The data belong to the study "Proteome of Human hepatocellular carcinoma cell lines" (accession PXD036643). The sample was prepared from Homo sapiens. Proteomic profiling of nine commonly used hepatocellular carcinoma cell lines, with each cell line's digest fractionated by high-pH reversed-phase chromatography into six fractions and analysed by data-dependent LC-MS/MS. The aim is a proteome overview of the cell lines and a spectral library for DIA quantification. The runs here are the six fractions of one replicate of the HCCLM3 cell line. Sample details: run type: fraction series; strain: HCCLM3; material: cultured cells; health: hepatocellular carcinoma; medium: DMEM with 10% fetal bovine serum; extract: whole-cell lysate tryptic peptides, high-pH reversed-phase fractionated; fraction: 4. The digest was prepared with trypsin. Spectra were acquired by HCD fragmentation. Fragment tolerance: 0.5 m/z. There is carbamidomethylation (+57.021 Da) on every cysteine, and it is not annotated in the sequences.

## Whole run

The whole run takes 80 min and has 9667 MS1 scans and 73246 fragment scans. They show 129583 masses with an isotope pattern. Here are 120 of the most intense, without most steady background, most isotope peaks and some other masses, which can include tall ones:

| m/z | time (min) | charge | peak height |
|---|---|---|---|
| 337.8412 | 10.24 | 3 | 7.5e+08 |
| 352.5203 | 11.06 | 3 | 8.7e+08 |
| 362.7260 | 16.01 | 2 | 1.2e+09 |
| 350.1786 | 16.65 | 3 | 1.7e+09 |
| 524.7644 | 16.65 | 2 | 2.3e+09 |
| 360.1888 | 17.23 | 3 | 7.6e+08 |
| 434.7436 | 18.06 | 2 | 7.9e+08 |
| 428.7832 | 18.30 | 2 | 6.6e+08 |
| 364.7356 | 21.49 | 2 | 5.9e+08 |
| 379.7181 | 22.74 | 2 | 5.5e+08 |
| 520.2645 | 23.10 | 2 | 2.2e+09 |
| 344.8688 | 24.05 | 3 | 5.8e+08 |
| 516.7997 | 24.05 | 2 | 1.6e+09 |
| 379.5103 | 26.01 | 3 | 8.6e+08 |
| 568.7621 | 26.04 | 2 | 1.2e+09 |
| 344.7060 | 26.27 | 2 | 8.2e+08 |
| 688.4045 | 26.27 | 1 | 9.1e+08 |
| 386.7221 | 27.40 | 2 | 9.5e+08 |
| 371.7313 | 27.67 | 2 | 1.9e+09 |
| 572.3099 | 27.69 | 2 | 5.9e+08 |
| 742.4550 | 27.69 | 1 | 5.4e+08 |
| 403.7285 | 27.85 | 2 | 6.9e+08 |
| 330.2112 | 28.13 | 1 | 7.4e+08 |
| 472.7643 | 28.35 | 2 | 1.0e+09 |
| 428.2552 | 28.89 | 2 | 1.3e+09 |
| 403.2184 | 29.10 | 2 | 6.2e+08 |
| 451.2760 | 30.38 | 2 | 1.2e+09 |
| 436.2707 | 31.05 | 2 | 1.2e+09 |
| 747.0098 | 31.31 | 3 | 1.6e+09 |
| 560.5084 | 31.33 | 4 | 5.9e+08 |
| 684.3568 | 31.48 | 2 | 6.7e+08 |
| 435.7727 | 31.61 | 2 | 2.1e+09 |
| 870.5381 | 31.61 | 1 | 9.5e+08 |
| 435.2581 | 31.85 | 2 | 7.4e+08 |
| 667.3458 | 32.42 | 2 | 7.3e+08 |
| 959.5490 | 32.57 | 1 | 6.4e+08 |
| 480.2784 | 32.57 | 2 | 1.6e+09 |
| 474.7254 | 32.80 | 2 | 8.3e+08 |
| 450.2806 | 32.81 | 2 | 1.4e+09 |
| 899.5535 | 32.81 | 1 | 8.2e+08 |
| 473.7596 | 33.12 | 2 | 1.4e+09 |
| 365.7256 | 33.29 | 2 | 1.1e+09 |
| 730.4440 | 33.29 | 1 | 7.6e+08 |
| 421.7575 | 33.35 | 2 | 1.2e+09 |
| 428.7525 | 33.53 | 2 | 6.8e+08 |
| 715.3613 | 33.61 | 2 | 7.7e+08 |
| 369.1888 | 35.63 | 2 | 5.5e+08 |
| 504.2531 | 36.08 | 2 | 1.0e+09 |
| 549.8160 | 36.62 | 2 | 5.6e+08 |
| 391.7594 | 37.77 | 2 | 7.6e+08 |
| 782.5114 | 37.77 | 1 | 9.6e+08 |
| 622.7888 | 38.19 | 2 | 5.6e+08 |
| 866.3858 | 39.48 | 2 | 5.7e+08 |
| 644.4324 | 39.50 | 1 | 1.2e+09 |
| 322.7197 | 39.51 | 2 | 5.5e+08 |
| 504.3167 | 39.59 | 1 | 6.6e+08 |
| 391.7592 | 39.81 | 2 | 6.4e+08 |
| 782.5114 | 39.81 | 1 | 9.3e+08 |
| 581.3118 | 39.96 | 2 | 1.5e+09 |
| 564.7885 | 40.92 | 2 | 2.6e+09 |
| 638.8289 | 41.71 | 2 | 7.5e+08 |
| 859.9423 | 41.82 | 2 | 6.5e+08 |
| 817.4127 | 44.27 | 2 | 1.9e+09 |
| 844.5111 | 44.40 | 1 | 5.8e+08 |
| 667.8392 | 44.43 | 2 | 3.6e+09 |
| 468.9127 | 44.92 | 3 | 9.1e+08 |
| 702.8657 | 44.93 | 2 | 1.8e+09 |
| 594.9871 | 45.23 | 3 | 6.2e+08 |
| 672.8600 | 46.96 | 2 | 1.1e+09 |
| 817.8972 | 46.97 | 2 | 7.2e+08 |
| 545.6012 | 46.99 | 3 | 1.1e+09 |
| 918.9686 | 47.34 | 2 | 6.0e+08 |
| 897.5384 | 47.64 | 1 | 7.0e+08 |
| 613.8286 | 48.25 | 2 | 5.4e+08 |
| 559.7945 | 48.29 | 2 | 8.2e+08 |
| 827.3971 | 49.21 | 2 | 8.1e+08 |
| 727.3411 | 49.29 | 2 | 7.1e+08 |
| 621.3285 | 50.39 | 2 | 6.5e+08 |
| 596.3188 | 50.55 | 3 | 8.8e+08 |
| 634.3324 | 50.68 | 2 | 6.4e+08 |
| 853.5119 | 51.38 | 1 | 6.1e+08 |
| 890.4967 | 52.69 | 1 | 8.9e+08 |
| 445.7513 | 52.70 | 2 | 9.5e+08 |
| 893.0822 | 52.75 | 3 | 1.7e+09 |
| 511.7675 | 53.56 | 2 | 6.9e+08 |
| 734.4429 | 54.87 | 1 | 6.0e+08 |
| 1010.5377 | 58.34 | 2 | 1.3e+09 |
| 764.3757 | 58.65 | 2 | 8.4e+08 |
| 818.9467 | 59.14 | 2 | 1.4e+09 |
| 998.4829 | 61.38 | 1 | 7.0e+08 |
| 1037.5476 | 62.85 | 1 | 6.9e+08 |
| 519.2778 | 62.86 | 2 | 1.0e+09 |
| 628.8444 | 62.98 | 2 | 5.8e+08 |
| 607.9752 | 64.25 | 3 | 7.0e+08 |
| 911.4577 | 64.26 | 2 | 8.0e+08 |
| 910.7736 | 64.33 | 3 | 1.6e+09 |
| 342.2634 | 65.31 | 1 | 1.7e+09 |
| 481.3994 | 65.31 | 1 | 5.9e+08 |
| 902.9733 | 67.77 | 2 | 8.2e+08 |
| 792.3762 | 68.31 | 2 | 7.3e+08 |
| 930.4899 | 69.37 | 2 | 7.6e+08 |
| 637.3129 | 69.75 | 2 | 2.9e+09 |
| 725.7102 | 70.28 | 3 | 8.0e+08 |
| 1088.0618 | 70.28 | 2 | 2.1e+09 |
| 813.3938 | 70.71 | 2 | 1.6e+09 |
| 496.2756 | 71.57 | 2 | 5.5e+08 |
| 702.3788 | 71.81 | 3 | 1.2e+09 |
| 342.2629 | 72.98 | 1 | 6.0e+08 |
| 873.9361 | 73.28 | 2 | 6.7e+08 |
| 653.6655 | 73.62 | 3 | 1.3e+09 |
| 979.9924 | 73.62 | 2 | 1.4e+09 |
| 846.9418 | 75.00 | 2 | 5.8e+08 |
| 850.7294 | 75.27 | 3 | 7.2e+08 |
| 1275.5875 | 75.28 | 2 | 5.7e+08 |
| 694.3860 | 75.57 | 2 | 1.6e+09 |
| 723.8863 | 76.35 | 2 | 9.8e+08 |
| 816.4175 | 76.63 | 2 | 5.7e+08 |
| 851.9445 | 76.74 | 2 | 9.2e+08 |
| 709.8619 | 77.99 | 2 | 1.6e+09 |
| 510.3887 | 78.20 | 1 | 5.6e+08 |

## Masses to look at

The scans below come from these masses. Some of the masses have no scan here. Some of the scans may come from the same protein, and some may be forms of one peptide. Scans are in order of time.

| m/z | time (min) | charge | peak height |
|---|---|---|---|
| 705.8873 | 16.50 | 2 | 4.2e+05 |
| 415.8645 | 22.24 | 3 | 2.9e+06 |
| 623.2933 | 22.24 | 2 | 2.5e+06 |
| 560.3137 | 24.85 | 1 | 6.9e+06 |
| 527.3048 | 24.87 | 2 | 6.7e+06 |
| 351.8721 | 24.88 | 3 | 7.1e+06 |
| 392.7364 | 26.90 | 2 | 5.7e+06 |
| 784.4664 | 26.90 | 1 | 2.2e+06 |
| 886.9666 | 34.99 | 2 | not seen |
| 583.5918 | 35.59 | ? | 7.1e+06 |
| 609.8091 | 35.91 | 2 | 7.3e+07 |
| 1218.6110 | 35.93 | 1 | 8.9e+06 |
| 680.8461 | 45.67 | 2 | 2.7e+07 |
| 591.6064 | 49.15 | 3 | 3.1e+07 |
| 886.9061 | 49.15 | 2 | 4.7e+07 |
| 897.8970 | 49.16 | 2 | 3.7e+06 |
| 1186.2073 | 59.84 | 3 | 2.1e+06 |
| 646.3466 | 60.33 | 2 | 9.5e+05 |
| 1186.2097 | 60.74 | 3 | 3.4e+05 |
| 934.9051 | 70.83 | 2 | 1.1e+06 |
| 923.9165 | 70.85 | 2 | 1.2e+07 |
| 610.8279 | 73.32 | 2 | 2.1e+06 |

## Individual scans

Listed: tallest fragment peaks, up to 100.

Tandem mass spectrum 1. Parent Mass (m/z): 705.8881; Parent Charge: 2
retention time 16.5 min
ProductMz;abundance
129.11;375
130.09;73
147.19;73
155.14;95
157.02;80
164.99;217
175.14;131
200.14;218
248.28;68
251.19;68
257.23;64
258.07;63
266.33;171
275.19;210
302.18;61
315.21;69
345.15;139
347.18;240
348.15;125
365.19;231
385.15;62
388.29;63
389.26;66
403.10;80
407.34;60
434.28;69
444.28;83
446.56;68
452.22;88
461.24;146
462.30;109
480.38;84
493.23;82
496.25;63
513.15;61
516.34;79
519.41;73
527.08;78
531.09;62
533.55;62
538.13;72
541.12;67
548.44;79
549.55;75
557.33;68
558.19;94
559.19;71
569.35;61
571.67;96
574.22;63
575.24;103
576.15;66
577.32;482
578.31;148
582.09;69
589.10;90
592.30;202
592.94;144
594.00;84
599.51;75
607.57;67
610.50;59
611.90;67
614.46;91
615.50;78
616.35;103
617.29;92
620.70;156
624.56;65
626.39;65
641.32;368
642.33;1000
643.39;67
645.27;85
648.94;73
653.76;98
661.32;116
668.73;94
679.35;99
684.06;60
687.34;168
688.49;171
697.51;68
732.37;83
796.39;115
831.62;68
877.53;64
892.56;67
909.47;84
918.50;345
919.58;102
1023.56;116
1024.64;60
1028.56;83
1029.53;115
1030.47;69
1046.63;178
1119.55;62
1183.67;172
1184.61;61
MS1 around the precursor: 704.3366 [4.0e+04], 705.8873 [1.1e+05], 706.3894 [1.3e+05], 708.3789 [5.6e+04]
Best match: NIHQSVSEQIKK (confidence 0.99)
Protein: Calcium/calmodulin-dependent protein kinase type 1 (CAMK1, Q14012)
Fragment annotation: 129.11 y_1-H2O, 147.19 y_1, 200.14 a_2, 257.23 y_2-H2O, 275.19 y_2, 347.18 b_3-H2O, 365.19 b_3, 388.29 y_3, 493.23 b_4, 516.34 y_4, 592.30 y_10++, 645.27 y_5, 648.94 y_11++, 661.32 b_6-H2O, 679.35 b_6, 732.37 y_6, 831.62 y_7, 918.50 y_8, 919.58 y_8 M+1, 1023.56 b_9, 1024.64 b_9 M+1, 1028.56 y_9-H2O, 1029.53 y_9-NH3, 1030.47 y_9-NH3 M+1, 1046.63 y_9, 1119.55 b_10-NH3, 1183.67 y_10, 1184.61 y_10 M+1

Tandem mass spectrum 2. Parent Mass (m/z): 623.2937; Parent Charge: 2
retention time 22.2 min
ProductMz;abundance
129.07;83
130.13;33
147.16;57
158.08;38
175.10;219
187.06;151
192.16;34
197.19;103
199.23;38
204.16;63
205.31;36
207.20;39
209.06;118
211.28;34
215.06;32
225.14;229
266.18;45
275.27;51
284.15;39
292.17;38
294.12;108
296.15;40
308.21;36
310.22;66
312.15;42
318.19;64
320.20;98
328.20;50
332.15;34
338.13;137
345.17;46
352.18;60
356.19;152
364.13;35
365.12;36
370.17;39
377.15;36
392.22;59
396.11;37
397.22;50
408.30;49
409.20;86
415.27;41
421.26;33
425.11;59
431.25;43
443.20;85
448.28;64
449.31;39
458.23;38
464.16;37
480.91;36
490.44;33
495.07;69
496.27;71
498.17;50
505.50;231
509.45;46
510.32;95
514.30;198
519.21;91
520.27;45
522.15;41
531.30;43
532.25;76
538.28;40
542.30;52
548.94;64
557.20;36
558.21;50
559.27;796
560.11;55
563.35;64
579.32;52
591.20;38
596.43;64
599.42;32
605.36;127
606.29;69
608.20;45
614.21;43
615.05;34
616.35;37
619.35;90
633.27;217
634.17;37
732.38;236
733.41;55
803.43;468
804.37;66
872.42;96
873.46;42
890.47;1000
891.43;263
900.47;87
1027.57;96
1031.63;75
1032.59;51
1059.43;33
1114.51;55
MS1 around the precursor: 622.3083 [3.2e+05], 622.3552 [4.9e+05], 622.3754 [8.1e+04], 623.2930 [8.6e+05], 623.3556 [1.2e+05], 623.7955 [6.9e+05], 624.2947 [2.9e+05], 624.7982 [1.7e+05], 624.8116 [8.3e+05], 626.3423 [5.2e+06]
Best match: MSHSAVNALCR (confidence 0.99)
Protein: Disco-interacting protein 2 homolog B (DIP2B, Q9P265)
Fragment annotation: 158.08 y_1-NH3, 175.10 y_1, 328.20 a_3, 338.13 b_3-H2O, 356.19 b_3, 415.27 a_4, 425.11 b_4-H2O, 431.25 y_3-NH3, 443.20 b_4, 448.28 y_3, 496.27 b_5-H2O, 505.50 y_9-H2O++, 514.30 b_5 or y_9++, 519.21 y_4, 633.27 y_5, 634.17 y_5 M+1, 732.38 y_6, 733.41 y_6 M+1, 803.43 y_7, 804.37 y_7 M+1, 872.42 y_8-H2O, 890.47 y_8, 891.43 y_8 M+1, 1027.57 y_9, 1114.51 y_10

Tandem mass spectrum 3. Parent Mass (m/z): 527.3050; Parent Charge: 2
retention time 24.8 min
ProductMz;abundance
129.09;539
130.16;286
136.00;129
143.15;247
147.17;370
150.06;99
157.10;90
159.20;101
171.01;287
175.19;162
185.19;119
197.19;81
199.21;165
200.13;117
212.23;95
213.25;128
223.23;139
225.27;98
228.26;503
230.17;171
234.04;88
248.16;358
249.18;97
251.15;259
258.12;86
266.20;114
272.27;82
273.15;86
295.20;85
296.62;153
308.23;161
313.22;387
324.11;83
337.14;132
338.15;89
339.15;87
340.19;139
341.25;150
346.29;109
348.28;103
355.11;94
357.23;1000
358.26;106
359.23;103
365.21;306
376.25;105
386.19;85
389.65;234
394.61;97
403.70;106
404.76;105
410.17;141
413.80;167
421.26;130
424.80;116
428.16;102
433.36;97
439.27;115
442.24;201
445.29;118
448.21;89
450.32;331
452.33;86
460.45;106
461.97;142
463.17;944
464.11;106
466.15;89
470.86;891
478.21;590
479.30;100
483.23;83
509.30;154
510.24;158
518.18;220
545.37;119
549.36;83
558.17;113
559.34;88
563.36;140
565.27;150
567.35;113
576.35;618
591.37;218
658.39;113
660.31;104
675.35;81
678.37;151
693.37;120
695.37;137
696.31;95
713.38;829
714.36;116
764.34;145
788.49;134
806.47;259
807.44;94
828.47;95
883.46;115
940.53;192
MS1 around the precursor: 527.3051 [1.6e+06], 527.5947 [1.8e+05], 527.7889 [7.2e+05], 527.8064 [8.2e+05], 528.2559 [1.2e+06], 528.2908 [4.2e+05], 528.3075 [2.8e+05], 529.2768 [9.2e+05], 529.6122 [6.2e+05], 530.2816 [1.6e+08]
Best match: LGGIHISQTK (confidence 0.99)
Protein: Disco-interacting protein 2 homolog B (DIP2B, Q9P265)
Fragment annotation: 129.09 y_1-H2O, 143.15 a_2, 147.17 y_1, 228.26 b_3, 230.17 y_2-H2O, 248.16 y_2, 313.22 a_4, 341.25 b_4, 357.23 y_6++, 376.25 y_3, 463.17 y_4, 464.11 y_4 M+1, 470.86 y_9++, 478.21 b_5, 479.30 b_5 M+1, 576.35 y_5, 591.37 b_6, 678.37 b_7, 695.37 y_6-H2O, 713.38 y_6, 714.36 y_6 M+1, 788.49 b_8-H2O, 806.47 b_8, 807.44 b_8 M+1, 883.46 y_8, 940.53 y_9

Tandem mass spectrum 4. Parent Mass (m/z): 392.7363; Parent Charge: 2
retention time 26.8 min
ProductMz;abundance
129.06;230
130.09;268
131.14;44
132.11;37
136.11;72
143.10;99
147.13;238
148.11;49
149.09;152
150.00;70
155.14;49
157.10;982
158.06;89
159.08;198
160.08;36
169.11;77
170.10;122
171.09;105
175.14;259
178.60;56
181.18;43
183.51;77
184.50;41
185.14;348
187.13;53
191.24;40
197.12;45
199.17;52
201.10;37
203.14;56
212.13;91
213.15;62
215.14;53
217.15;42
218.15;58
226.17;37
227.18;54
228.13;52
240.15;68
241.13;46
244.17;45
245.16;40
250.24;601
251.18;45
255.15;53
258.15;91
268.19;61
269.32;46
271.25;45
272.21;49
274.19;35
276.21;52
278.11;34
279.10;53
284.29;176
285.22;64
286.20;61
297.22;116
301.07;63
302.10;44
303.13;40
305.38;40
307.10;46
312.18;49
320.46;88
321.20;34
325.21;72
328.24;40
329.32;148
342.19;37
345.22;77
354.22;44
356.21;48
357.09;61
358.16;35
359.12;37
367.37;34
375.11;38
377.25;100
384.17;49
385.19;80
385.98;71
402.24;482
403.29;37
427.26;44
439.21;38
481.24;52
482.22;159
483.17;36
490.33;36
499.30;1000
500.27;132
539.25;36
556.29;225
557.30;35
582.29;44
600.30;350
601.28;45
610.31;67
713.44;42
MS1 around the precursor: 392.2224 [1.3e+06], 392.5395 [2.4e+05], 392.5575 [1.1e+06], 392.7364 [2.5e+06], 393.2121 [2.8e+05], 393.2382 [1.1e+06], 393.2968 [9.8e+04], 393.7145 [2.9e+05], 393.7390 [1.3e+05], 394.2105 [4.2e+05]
Best match: AITPGGLR (confidence 0.99)
Protein: Serine hydroxymethyltransferase, mitochondrial (SHMT2, P34897)
Fragment annotation: 157.10 a_2, 175.14 y_1, 185.14 b_2, 250.24 y_5++, 258.15 a_3, 268.19 b_3-H2O, 328.24 y_3-NH3, 345.22 y_3, 385.19 y_4-NH3, 402.24 y_4, 403.29 y_4 M+1, 499.30 y_5, 500.27 y_5 M+1, 600.30 y_6, 601.28 y_6 M+1, 610.31 b_7, 713.44 y_7

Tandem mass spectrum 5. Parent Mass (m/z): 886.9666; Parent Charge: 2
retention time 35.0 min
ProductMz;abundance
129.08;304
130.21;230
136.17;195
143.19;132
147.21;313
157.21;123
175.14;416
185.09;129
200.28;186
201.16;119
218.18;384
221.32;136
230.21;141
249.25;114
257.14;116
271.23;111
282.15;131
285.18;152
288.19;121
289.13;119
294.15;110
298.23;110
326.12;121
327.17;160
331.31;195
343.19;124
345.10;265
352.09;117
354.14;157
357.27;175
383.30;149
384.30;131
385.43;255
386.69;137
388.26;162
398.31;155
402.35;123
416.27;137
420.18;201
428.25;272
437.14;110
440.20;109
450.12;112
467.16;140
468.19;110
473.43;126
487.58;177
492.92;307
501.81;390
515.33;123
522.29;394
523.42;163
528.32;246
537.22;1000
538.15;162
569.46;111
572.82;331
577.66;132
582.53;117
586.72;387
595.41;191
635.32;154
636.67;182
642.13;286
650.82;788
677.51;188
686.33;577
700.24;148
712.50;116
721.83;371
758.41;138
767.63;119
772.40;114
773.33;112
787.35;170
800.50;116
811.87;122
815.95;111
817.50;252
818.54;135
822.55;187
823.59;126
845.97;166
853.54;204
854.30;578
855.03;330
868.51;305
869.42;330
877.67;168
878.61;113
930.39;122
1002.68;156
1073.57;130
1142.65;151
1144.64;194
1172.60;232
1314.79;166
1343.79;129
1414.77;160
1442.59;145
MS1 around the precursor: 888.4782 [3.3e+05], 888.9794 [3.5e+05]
Best match: YRSDIHTEAVQAALAK (confidence 0.99)
Protein: Disco-interacting protein 2 homolog B (DIP2B, Q9P265)
Fragment annotation: 129.08 y_1-H2O, 147.21 y_1, 218.18 y_2, 331.31 y_3, 402.35 y_4, 473.43 y_5, 522.29 b_4, 523.42 b_4 M+1, 537.22 b_9++, 635.32 b_5, 650.82 b_11++, 686.33 b_12++, 721.83 b_13++, 772.40 b_6, 1002.68 b_8, 1073.57 b_9, 1172.60 b_10, 1442.59 b_13

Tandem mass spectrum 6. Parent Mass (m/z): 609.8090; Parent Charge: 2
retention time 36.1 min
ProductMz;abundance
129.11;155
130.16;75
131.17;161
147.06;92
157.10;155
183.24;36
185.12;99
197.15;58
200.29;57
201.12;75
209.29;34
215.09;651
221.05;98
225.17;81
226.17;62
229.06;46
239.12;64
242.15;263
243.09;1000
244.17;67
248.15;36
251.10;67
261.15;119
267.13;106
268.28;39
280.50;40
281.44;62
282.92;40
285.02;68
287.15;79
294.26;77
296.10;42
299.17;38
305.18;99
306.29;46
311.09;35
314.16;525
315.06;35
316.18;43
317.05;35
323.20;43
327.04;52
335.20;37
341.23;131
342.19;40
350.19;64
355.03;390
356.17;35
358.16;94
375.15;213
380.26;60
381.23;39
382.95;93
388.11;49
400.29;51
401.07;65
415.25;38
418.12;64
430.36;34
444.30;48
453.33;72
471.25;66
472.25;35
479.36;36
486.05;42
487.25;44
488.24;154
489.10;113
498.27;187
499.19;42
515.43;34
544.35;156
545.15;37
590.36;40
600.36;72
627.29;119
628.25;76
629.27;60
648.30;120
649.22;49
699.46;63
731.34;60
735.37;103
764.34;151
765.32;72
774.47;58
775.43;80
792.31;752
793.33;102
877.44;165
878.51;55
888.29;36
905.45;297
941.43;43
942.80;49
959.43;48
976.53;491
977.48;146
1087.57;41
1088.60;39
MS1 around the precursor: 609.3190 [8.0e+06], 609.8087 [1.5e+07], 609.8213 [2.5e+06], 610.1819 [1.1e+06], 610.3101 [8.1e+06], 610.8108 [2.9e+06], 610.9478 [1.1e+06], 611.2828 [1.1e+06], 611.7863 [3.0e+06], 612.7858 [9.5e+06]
Best match: LEALGSCLNNK (confidence 0.99)
Protein: Serine hydroxymethyltransferase, mitochondrial (SHMT2, P34897) (or a close relative)
Fragment annotation: 129.11 y_1-H2O, 147.06 y_1, 215.09 a_2, 225.17 b_2-H2O, 243.09 b_2, 261.15 y_2, 296.10 b_3-H2O, 314.16 b_3, 358.16 y_3-NH3, 375.15 y_3, 471.25 y_4-NH3, 488.24 y_4, 544.35 y_10-H2O++, 648.30 y_5, 649.22 y_5 M+1, 731.34 b_7, 735.37 y_6, 775.43 y_7-NH3, 792.31 y_7, 793.33 y_7 M+1, 905.45 y_8, 941.43 b_9-NH3, 959.43 y_9-NH3, 976.53 y_9, 977.48 y_9 M+1, 1087.57 y_10-H2O

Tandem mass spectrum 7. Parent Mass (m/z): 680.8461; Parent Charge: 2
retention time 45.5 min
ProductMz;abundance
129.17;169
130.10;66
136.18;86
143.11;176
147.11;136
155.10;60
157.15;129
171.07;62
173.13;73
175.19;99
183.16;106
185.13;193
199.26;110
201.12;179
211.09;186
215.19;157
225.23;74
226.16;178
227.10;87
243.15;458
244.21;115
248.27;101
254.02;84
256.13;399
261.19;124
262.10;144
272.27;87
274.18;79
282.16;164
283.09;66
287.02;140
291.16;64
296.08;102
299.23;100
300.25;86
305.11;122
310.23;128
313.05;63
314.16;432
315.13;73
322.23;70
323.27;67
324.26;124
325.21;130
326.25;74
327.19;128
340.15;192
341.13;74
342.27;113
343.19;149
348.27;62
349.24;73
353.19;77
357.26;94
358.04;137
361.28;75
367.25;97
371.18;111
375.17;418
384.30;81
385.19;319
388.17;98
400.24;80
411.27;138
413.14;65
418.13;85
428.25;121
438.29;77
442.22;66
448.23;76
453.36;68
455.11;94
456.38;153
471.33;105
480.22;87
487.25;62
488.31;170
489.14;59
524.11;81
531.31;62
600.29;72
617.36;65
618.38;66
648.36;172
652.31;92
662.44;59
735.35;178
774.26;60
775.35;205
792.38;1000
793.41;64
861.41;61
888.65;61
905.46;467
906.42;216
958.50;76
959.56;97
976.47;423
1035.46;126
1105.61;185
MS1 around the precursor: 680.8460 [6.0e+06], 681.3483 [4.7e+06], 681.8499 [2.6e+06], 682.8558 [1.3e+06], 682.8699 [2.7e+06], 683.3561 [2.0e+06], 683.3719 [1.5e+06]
Compared with scan 6, this peptide measures about 142.07 Da heavier. Recurring here: scan 6's y_2, y_3, y_4, y_5, y_6, y_7, y_8 and y_9. Shifted by that mass: that scan's b_2 to 385.19 (b_4 here), b_3 to 456.38 (b_5 here).
Best match: AALEALGSCLNNK (confidence 0.99)
Protein: Serine hydroxymethyltransferase, mitochondrial (SHMT2, P34897)
Fragment annotation: 129.17 y_1-H2O, 143.11 b_2, 147.11 y_1, 243.15 y_2-H2O, 256.13 b_3, 261.19 y_2, 357.26 a_4 or y_3-H2O, 367.25 b_4-H2O, 375.17 y_3, 385.19 b_4, 428.25 a_5, 438.29 b_5-H2O, 453.36 y_8++, 456.38 b_5, 488.31 y_4, 489.14 y_4 M+1, 648.36 y_5, 735.35 y_6, 775.35 y_7-NH3, 792.38 y_7, 793.41 y_7 M+1, 905.46 y_8, 906.42 y_8 M+1, 976.47 y_9, 1105.61 y_10

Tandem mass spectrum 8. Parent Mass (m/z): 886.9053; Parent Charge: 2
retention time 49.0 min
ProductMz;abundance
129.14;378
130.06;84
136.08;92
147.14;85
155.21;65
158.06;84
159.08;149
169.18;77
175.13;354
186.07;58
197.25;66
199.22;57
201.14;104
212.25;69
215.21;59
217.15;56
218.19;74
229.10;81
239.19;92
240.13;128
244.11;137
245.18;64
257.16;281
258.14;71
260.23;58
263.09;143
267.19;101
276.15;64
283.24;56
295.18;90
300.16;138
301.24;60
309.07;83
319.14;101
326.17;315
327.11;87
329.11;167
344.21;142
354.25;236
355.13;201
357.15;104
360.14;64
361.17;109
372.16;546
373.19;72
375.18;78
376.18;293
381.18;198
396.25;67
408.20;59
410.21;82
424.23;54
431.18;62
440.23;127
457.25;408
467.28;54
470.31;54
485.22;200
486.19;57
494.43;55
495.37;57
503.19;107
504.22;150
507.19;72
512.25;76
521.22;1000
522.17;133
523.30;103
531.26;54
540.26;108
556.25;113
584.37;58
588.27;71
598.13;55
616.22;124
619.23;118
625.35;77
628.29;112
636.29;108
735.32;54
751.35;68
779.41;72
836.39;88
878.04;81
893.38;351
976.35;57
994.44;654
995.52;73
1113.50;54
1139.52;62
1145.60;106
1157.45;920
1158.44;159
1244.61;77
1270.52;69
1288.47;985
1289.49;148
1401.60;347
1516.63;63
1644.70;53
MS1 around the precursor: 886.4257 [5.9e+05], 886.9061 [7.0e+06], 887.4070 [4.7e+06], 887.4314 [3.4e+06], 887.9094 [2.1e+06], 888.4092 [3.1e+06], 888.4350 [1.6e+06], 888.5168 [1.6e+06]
Best match: KGADIMYTGTVDCWR (confidence 0.99)
Protein: ADP/ATP translocase 1 (SLC25A4, P12235) (or a close relative)
Fragment annotation: 136.08 Y immonium, 158.06 a_2 or y_1-NH3, 159.08 W immonium, 169.18 b_2-NH3, 175.13 y_1, 186.07 b_2, 229.10 a_3, 239.19 b_3-H2O, 240.13 b_3-NH3, 257.16 b_3, 344.21 a_4, 354.25 b_4-H2O, 361.17 y_2, 372.16 b_4, 373.19 b_4 M+1, 457.25 a_5, 467.28 b_5-H2O, 485.22 b_5, 486.19 b_5 M+1, 503.19 y_3-H2O, 504.22 y_3-NH3, 521.22 y_3, 522.17 y_3 M+1, 588.27 a_6, 616.22 b_6, 619.23 y_4-NH3, 636.29 y_4, 735.32 y_5, 751.35 a_7, 779.41 b_7, 836.39 y_6, 878.04 prec-H2O++, 893.38 y_7, 976.35 y_8-H2O, 994.44 y_8, 995.52 y_8 M+1, 1139.52 y_9-H2O, 1157.45 y_9, 1158.44 y_9 M+1, 1270.52 y_10-H2O, 1288.47 y_10, 1289.49 y_10 M+1, 1401.60 y_11, 1516.63 y_12, 1644.70 y_14

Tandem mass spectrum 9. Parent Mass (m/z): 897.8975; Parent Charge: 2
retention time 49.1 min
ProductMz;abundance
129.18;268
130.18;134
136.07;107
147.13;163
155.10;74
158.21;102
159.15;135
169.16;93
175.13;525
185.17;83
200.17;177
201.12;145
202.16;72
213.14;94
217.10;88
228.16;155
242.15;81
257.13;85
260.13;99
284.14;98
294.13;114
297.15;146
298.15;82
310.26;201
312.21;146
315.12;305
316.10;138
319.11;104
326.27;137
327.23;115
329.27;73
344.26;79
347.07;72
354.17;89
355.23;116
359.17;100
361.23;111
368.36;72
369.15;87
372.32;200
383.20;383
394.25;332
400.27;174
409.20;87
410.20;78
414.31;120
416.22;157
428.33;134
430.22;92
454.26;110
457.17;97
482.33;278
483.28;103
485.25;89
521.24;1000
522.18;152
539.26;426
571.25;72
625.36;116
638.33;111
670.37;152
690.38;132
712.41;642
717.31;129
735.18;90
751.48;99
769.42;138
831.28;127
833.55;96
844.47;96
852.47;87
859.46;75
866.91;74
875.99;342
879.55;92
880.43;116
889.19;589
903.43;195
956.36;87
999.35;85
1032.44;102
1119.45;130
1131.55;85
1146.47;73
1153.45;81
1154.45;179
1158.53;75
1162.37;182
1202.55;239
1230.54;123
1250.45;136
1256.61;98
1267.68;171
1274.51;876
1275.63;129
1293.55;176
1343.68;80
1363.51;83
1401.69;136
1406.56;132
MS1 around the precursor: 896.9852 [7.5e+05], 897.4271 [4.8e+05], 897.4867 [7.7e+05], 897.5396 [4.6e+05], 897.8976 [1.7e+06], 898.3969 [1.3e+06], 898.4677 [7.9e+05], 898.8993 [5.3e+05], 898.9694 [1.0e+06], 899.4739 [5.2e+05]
Against scan 8, this peptide measures about 21.98 Da heavier. The peaks in common include scan 8's b_3, y_1, y_2, y_3, y_5 and y_11. Shifted by that mass: scan 8's b_4 to 394.25, b_6 to 638.33.
Best match: KGADIMYTGTVDCWR with a sodium ion in place of a proton (+21.982 Da); the site is not settled (confidence 0.90)
Protein: ADP/ATP translocase 1 (SLC25A4, P12235) (or a close relative)
Fragment annotation: 136.07 Y immonium, 158.21 a_2, 159.15 W immonium, 169.16 b_2-NH3, 175.13 y_1, 257.13 b_3, 344.26 y_2-NH3, 361.23 y_2, 394.25 b_4, 521.24 y_3, 522.18 y_3 M+1, 638.33 b_6, 717.31 y_5-H2O, 735.18 y_5, 889.19 prec-H2O++, 1256.61 b_12-H2O, 1274.51 b_12, 1275.63 b_12 M+1, 1401.69 y_11

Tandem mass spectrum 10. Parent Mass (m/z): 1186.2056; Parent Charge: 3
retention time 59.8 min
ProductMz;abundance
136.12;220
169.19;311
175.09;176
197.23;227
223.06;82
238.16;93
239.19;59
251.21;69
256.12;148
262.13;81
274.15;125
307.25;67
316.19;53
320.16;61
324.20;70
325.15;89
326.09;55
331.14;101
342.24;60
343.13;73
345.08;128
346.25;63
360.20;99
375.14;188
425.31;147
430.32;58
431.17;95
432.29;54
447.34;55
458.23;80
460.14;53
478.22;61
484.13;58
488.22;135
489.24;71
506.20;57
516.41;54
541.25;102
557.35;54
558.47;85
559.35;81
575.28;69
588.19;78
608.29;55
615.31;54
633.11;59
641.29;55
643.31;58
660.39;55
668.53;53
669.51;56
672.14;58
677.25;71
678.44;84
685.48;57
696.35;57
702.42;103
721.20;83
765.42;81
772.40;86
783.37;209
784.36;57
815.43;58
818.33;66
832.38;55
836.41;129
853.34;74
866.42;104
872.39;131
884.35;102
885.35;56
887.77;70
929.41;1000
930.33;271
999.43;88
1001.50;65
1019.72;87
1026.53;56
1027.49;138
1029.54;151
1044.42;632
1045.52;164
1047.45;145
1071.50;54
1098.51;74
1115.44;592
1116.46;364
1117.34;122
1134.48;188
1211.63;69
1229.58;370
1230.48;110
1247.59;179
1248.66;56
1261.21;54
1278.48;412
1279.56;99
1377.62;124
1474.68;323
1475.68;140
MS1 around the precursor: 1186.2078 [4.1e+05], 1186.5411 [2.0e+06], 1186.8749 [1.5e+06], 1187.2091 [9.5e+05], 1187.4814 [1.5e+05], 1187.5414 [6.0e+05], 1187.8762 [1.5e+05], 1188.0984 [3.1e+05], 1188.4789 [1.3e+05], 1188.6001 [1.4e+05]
Best match: DSAAITHSTYSLPASSYSQDPVYAN[+0.9840]GGLNYSYR (confidence 0.98)
Protein: Nucleolar protein 4-like (NOL4L, Q96MY1)
Fragment annotation: 136.12 Y immonium, 175.09 y_1, 256.12 b_3-H2O, 274.15 b_3, 320.16 y_2-H2O, 345.08 b_4, 425.31 y_3, 458.23 b_5, 541.25 b_6-H2O, 558.47 y_10++, 588.19 y_4, 696.35 b_7, 702.42 y_5, 765.42 b_8-H2O, 783.37 b_8, 784.36 b_8 M+1, 815.43 y_6, 866.42 b_9-H2O, 872.39 y_7, 884.35 b_9, 885.35 b_9 M+1, 929.41 y_8, 930.33 y_8 M+1, 1026.53 y_9-H2O, 1029.54 b_10-H2O, 1044.42 y_9, 1045.52 y_9 M+1, 1047.45 b_10, 1115.44 y_10, 1116.46 y_10 M+1, 1134.48 b_11, 1229.58 b_12-H2O, 1230.48 b_12-H2O M+1, 1247.59 b_12, 1248.66 b_12 M+1, 1278.48 y_11, 1279.56 y_11 M+1, 1377.62 y_12, 1474.68 y_13, 1475.68 y_13 M+1

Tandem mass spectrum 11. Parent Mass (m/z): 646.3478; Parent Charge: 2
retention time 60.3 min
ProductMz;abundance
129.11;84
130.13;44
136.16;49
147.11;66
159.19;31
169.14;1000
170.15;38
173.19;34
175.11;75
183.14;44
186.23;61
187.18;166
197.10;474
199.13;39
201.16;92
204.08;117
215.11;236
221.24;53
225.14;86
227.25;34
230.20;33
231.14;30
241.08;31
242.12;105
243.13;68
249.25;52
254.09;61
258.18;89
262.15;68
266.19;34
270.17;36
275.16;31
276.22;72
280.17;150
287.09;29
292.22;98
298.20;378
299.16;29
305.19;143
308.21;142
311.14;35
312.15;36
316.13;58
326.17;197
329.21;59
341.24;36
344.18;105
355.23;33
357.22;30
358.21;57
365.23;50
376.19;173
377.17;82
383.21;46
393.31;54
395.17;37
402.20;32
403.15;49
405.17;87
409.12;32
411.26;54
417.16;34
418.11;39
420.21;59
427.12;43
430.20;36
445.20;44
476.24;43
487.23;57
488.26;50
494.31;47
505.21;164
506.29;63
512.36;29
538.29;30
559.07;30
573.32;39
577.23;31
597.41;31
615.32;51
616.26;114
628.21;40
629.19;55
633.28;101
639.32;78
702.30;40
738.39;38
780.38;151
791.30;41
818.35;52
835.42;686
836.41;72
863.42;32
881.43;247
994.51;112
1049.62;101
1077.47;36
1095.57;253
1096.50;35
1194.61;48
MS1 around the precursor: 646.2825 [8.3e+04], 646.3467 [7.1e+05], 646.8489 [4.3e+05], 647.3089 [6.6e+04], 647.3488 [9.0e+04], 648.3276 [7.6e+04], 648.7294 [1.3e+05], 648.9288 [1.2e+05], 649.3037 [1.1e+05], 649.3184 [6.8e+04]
Best match: PVTLTFQEATGK (confidence 0.99)
Protein: Cytosolic non-specific dipeptidase (CNDP2, Q96KP4)
Fragment annotation: 129.11 y_1-H2O, 147.11 y_1, 169.14 a_2, 187.18 y_2-NH3, 197.10 b_2, 204.08 y_2, 270.17 a_3, 280.17 b_3-H2O, 298.20 b_3, 305.19 y_3, 308.21 y_6-H2O++, 358.21 y_4-H2O, 376.19 y_4, 383.21 a_4, 393.31 b_4-H2O, 411.26 b_4, 487.23 y_5-H2O, 494.31 b_5-H2O, 505.21 y_5, 506.29 y_5 M+1, 512.36 b_5, 615.32 y_6-H2O, 616.26 y_6-NH3, 633.28 y_6, 780.38 y_7, 863.42 y_8-H2O, 881.43 y_8, 994.51 y_9, 1077.47 y_10-H2O, 1095.57 y_10, 1096.50 y_10 M+1, 1194.61 y_11

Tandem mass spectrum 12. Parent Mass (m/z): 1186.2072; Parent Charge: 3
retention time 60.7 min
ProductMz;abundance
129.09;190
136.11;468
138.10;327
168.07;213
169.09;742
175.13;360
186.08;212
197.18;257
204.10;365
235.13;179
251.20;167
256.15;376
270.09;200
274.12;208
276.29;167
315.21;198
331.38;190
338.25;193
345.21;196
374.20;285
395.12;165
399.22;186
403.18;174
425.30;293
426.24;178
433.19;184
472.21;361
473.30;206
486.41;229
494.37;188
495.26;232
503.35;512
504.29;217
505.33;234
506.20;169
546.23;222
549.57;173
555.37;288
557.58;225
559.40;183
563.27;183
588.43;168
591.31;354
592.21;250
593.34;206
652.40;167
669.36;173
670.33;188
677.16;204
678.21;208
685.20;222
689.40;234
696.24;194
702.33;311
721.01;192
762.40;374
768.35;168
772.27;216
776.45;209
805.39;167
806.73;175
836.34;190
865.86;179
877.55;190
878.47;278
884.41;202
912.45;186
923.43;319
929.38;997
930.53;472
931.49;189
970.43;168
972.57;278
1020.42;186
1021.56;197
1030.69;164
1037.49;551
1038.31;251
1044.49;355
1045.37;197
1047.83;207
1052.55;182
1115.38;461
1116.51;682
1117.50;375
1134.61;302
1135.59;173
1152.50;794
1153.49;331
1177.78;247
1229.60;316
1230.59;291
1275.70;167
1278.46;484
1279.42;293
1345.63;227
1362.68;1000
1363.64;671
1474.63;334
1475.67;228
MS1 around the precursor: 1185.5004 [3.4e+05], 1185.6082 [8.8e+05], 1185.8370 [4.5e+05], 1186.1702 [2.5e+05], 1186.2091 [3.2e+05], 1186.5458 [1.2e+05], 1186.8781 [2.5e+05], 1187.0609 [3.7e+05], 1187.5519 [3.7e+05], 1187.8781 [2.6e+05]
Same precursor as scan 10. The peaks in common include that scan's y_1, y_3, y_5, y_8, y_9, y_10, y_11 and y_13.
Best match: DSAAITHSTYSLPASSYSQDPVYAN[+0.9840]GGLNYSYR (confidence 0.95)
Protein: Nucleolar protein 4-like (NOL4L, Q96MY1)
Fragment annotation: 136.11 Y immonium, 175.13 y_1, 274.12 b_3, 338.25 y_2, 345.21 b_4, 425.30 y_3, 559.40 b_6, 678.21 b_7-H2O, 685.20 y_5-NH3, 689.40 y_12++, 696.24 b_7, 702.33 y_5, 884.41 b_9, 929.38 y_8, 930.53 y_8 M+1, 1044.49 y_9, 1045.37 y_9 M+1, 1115.38 y_10, 1116.51 b_11-H2O, 1117.50 b_11-H2O M+1, 1134.61 b_11, 1135.59 b_11 M+1, 1229.60 b_12-H2O, 1230.59 b_12-H2O M+1, 1278.46 y_11, 1279.42 y_11 M+1, 1362.68 b_27-H2O++, 1474.63 y_13, 1475.67 y_13 M+1

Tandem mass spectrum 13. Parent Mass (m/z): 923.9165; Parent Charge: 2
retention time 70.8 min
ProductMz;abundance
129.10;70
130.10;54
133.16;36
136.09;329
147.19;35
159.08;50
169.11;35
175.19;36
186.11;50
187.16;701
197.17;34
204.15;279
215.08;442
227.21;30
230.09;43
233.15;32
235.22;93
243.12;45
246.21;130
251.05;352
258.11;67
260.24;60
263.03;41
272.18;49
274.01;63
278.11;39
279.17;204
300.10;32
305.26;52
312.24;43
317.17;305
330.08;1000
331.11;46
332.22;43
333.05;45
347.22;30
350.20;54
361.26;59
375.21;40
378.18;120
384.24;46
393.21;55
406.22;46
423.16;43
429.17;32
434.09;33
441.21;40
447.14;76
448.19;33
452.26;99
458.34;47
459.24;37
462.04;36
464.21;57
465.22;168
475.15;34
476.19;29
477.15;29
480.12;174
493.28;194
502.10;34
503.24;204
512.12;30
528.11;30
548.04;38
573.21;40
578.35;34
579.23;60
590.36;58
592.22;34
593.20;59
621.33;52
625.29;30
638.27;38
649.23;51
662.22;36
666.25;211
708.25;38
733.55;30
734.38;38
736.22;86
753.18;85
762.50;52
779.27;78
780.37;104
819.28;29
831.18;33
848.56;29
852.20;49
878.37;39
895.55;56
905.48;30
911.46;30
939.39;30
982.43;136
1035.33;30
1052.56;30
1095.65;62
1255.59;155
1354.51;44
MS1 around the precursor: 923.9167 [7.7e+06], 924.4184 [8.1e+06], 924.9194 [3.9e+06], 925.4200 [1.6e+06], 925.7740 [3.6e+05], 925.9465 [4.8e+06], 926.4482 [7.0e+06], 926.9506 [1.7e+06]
Best match: DVDYVCISDNYWLGK (confidence 0.99)
Protein: Cytosolic non-specific dipeptidase (CNDP2, Q96KP4)
Fragment annotation: 129.10 y_1-H2O, 136.09 Y immonium, 147.19 y_1, 159.08 W immonium, 186.11 y_2-H2O, 187.16 a_2, 204.15 y_2, 215.08 b_2, 317.17 y_3, 330.08 b_3, 465.22 a_4, 475.15 b_4-H2O, 493.28 b_4, 503.24 y_4, 592.22 b_5, 666.25 y_5, 780.37 y_6, 878.37 y_7-NH3, 982.43 y_8, 1255.59 y_10

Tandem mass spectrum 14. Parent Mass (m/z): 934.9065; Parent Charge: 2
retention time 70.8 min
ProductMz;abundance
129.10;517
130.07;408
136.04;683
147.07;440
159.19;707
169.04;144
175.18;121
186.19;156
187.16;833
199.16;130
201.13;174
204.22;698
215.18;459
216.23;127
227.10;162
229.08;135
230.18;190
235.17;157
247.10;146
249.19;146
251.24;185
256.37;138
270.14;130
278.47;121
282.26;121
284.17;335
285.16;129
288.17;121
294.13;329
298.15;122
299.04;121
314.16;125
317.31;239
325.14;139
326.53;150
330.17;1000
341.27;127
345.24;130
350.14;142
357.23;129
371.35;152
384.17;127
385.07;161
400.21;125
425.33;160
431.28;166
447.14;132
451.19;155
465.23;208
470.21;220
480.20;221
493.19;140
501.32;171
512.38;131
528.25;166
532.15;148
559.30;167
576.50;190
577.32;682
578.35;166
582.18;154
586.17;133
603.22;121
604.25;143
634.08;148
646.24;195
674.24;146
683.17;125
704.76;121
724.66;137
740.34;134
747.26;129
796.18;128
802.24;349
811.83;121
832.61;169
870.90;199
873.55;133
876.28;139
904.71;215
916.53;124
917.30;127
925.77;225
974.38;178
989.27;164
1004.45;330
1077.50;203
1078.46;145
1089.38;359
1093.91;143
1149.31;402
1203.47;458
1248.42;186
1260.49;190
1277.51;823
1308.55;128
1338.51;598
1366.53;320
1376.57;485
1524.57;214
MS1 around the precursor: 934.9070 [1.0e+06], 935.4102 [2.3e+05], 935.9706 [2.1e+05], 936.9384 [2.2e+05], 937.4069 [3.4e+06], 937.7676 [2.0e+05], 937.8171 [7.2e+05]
Compared with scan 13, the neutral mass is about 21.98 Da heavier. Recurring here: scan 13's b_2, b_3, b_4, y_1, y_2 and y_3. Moved by the same mass: that scan's y_8 to 1004.45, y_10 to 1277.51.
Best match: DVDYVCISDNYWLGK and a sodium ion in place of a proton (+21.982 Da), position not fixed by the fragments (confidence 0.90)
Protein: Cytosolic non-specific dipeptidase (CNDP2, Q96KP4)
Fragment annotation: 129.10 y_1-H2O, 136.04 Y immonium, 147.07 y_1, 159.19 W immonium, 186.19 y_2-H2O, 187.16 a_2, 204.22 y_2, 215.18 b_2, 317.31 y_3, 330.17 b_3, 465.23 a_4, 493.19 b_4, 559.30 y_9++, 917.30 y_7, 925.77 prec-H2O++, 1004.45 y_8, 1089.38 b_9, 1203.47 b_10, 1277.51 y_10, 1366.53 b_11, 1376.57 y_11

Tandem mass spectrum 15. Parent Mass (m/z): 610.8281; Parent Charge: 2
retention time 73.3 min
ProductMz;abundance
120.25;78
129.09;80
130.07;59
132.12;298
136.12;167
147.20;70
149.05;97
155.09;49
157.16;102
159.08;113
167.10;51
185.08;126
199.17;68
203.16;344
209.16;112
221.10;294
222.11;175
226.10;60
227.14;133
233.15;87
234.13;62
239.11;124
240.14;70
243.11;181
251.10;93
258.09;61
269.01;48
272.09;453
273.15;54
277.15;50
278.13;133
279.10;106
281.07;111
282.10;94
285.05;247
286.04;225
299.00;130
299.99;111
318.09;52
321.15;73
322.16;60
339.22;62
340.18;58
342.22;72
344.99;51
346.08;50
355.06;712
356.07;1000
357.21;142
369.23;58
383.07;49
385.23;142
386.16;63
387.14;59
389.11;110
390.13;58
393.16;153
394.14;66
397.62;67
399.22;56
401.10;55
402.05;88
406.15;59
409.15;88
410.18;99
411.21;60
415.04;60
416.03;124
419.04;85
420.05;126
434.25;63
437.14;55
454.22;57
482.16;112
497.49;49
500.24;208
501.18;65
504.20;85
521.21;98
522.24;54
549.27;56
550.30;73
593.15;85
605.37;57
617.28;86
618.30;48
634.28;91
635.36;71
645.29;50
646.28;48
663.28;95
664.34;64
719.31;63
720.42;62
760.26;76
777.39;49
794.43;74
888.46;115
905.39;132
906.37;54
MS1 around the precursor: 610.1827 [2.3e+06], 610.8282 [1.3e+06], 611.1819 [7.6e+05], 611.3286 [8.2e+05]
Best match: TGLIDYNQLAL (confidence 0.99)
Protein: Serine hydroxymethyltransferase, mitochondrial (SHMT2, P34897)
Fragment annotation: 132.12 y_1, 136.12 Y immonium, 159.08 b_2, 185.08 y_2-H2O, 203.16 y_2, 272.09 b_3, 385.23 b_4, 482.16 b_5-H2O, 500.24 b_5, 501.18 b_5 M+1, 645.29 b_6-H2O, 663.28 b_6, 760.26 b_7-NH3, 777.39 b_7, 888.46 b_8-NH3, 905.39 b_8, 906.37 b_8 M+1

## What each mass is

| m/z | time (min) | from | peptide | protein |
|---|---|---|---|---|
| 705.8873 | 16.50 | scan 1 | NIHQSVSEQIKK | CAMK1 |
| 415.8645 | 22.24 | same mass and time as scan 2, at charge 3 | MSHSAVNALCR | DIP2B |
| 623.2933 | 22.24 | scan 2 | MSHSAVNALCR | DIP2B |
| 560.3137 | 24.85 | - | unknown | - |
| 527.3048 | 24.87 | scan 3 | LGGIHISQTK | DIP2B |
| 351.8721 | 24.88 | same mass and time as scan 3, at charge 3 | LGGIHISQTK | DIP2B |
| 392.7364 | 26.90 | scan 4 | AITPGGLR | SHMT2 |
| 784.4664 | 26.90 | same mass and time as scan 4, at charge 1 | AITPGGLR | SHMT2 |
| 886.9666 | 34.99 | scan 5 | YRSDIHTEAVQAALAK | DIP2B |
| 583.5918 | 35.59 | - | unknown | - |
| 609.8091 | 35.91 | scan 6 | LEALGSCLNNK | SHMT2 (or a close relative) |
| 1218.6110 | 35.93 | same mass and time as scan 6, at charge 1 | LEALGSCLNNK | SHMT2 (or a close relative) |
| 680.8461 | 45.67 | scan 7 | AALEALGSCLNNK | SHMT2 |
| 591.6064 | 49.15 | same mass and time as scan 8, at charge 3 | KGADIMYTGTVDCWR | SLC25A4 (or a close relative) |
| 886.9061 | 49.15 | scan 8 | KGADIMYTGTVDCWR | SLC25A4 (or a close relative) |
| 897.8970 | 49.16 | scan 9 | KGADIMYTGTVDCWR with a sodium ion in place of a proton (+21.982 Da) (unlocalised) | SLC25A4 (or a close relative) |
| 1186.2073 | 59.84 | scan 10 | DSAAITHSTYSLPASSYSQDPVYAN[+0.9840]GGLNYSYR | NOL4L |
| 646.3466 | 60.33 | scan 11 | PVTLTFQEATGK | CNDP2 |
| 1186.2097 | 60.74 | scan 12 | DSAAITHSTYSLPASSYSQDPVYAN[+0.9840]GGLNYSYR | NOL4L |
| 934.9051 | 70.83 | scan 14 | DVDYVCISDNYWLGK + a sodium ion in place of a proton (+21.982 Da) (site open) | CNDP2 |
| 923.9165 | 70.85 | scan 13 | DVDYVCISDNYWLGK | CNDP2 |
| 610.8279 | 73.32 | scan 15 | TGLIDYNQLAL | SHMT2 |

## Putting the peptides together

- Scans 2, 3 and 5: 3 peptides of Disco-interacting protein 2 homolog B (DIP2B, Q9P265). These scans cover residues 98-113, 909-918 and 1171-1181 of its 1576 residues.
- Scans 4, 6, 7 and 15: 4 peptides of Serine hydroxymethyltransferase, mitochondrial (SHMT2, P34897). These scans cover residues 83-95, 201-211 and 418-425 of its 504 residues. 1 of the peptides could also come from a close relative.
- Scans 11, 13 and 14: 2 peptides of Cytosolic non-specific dipeptidase (CNDP2, Q96KP4). These scans cover residues 187-201 and 419-430 of its 475 residues.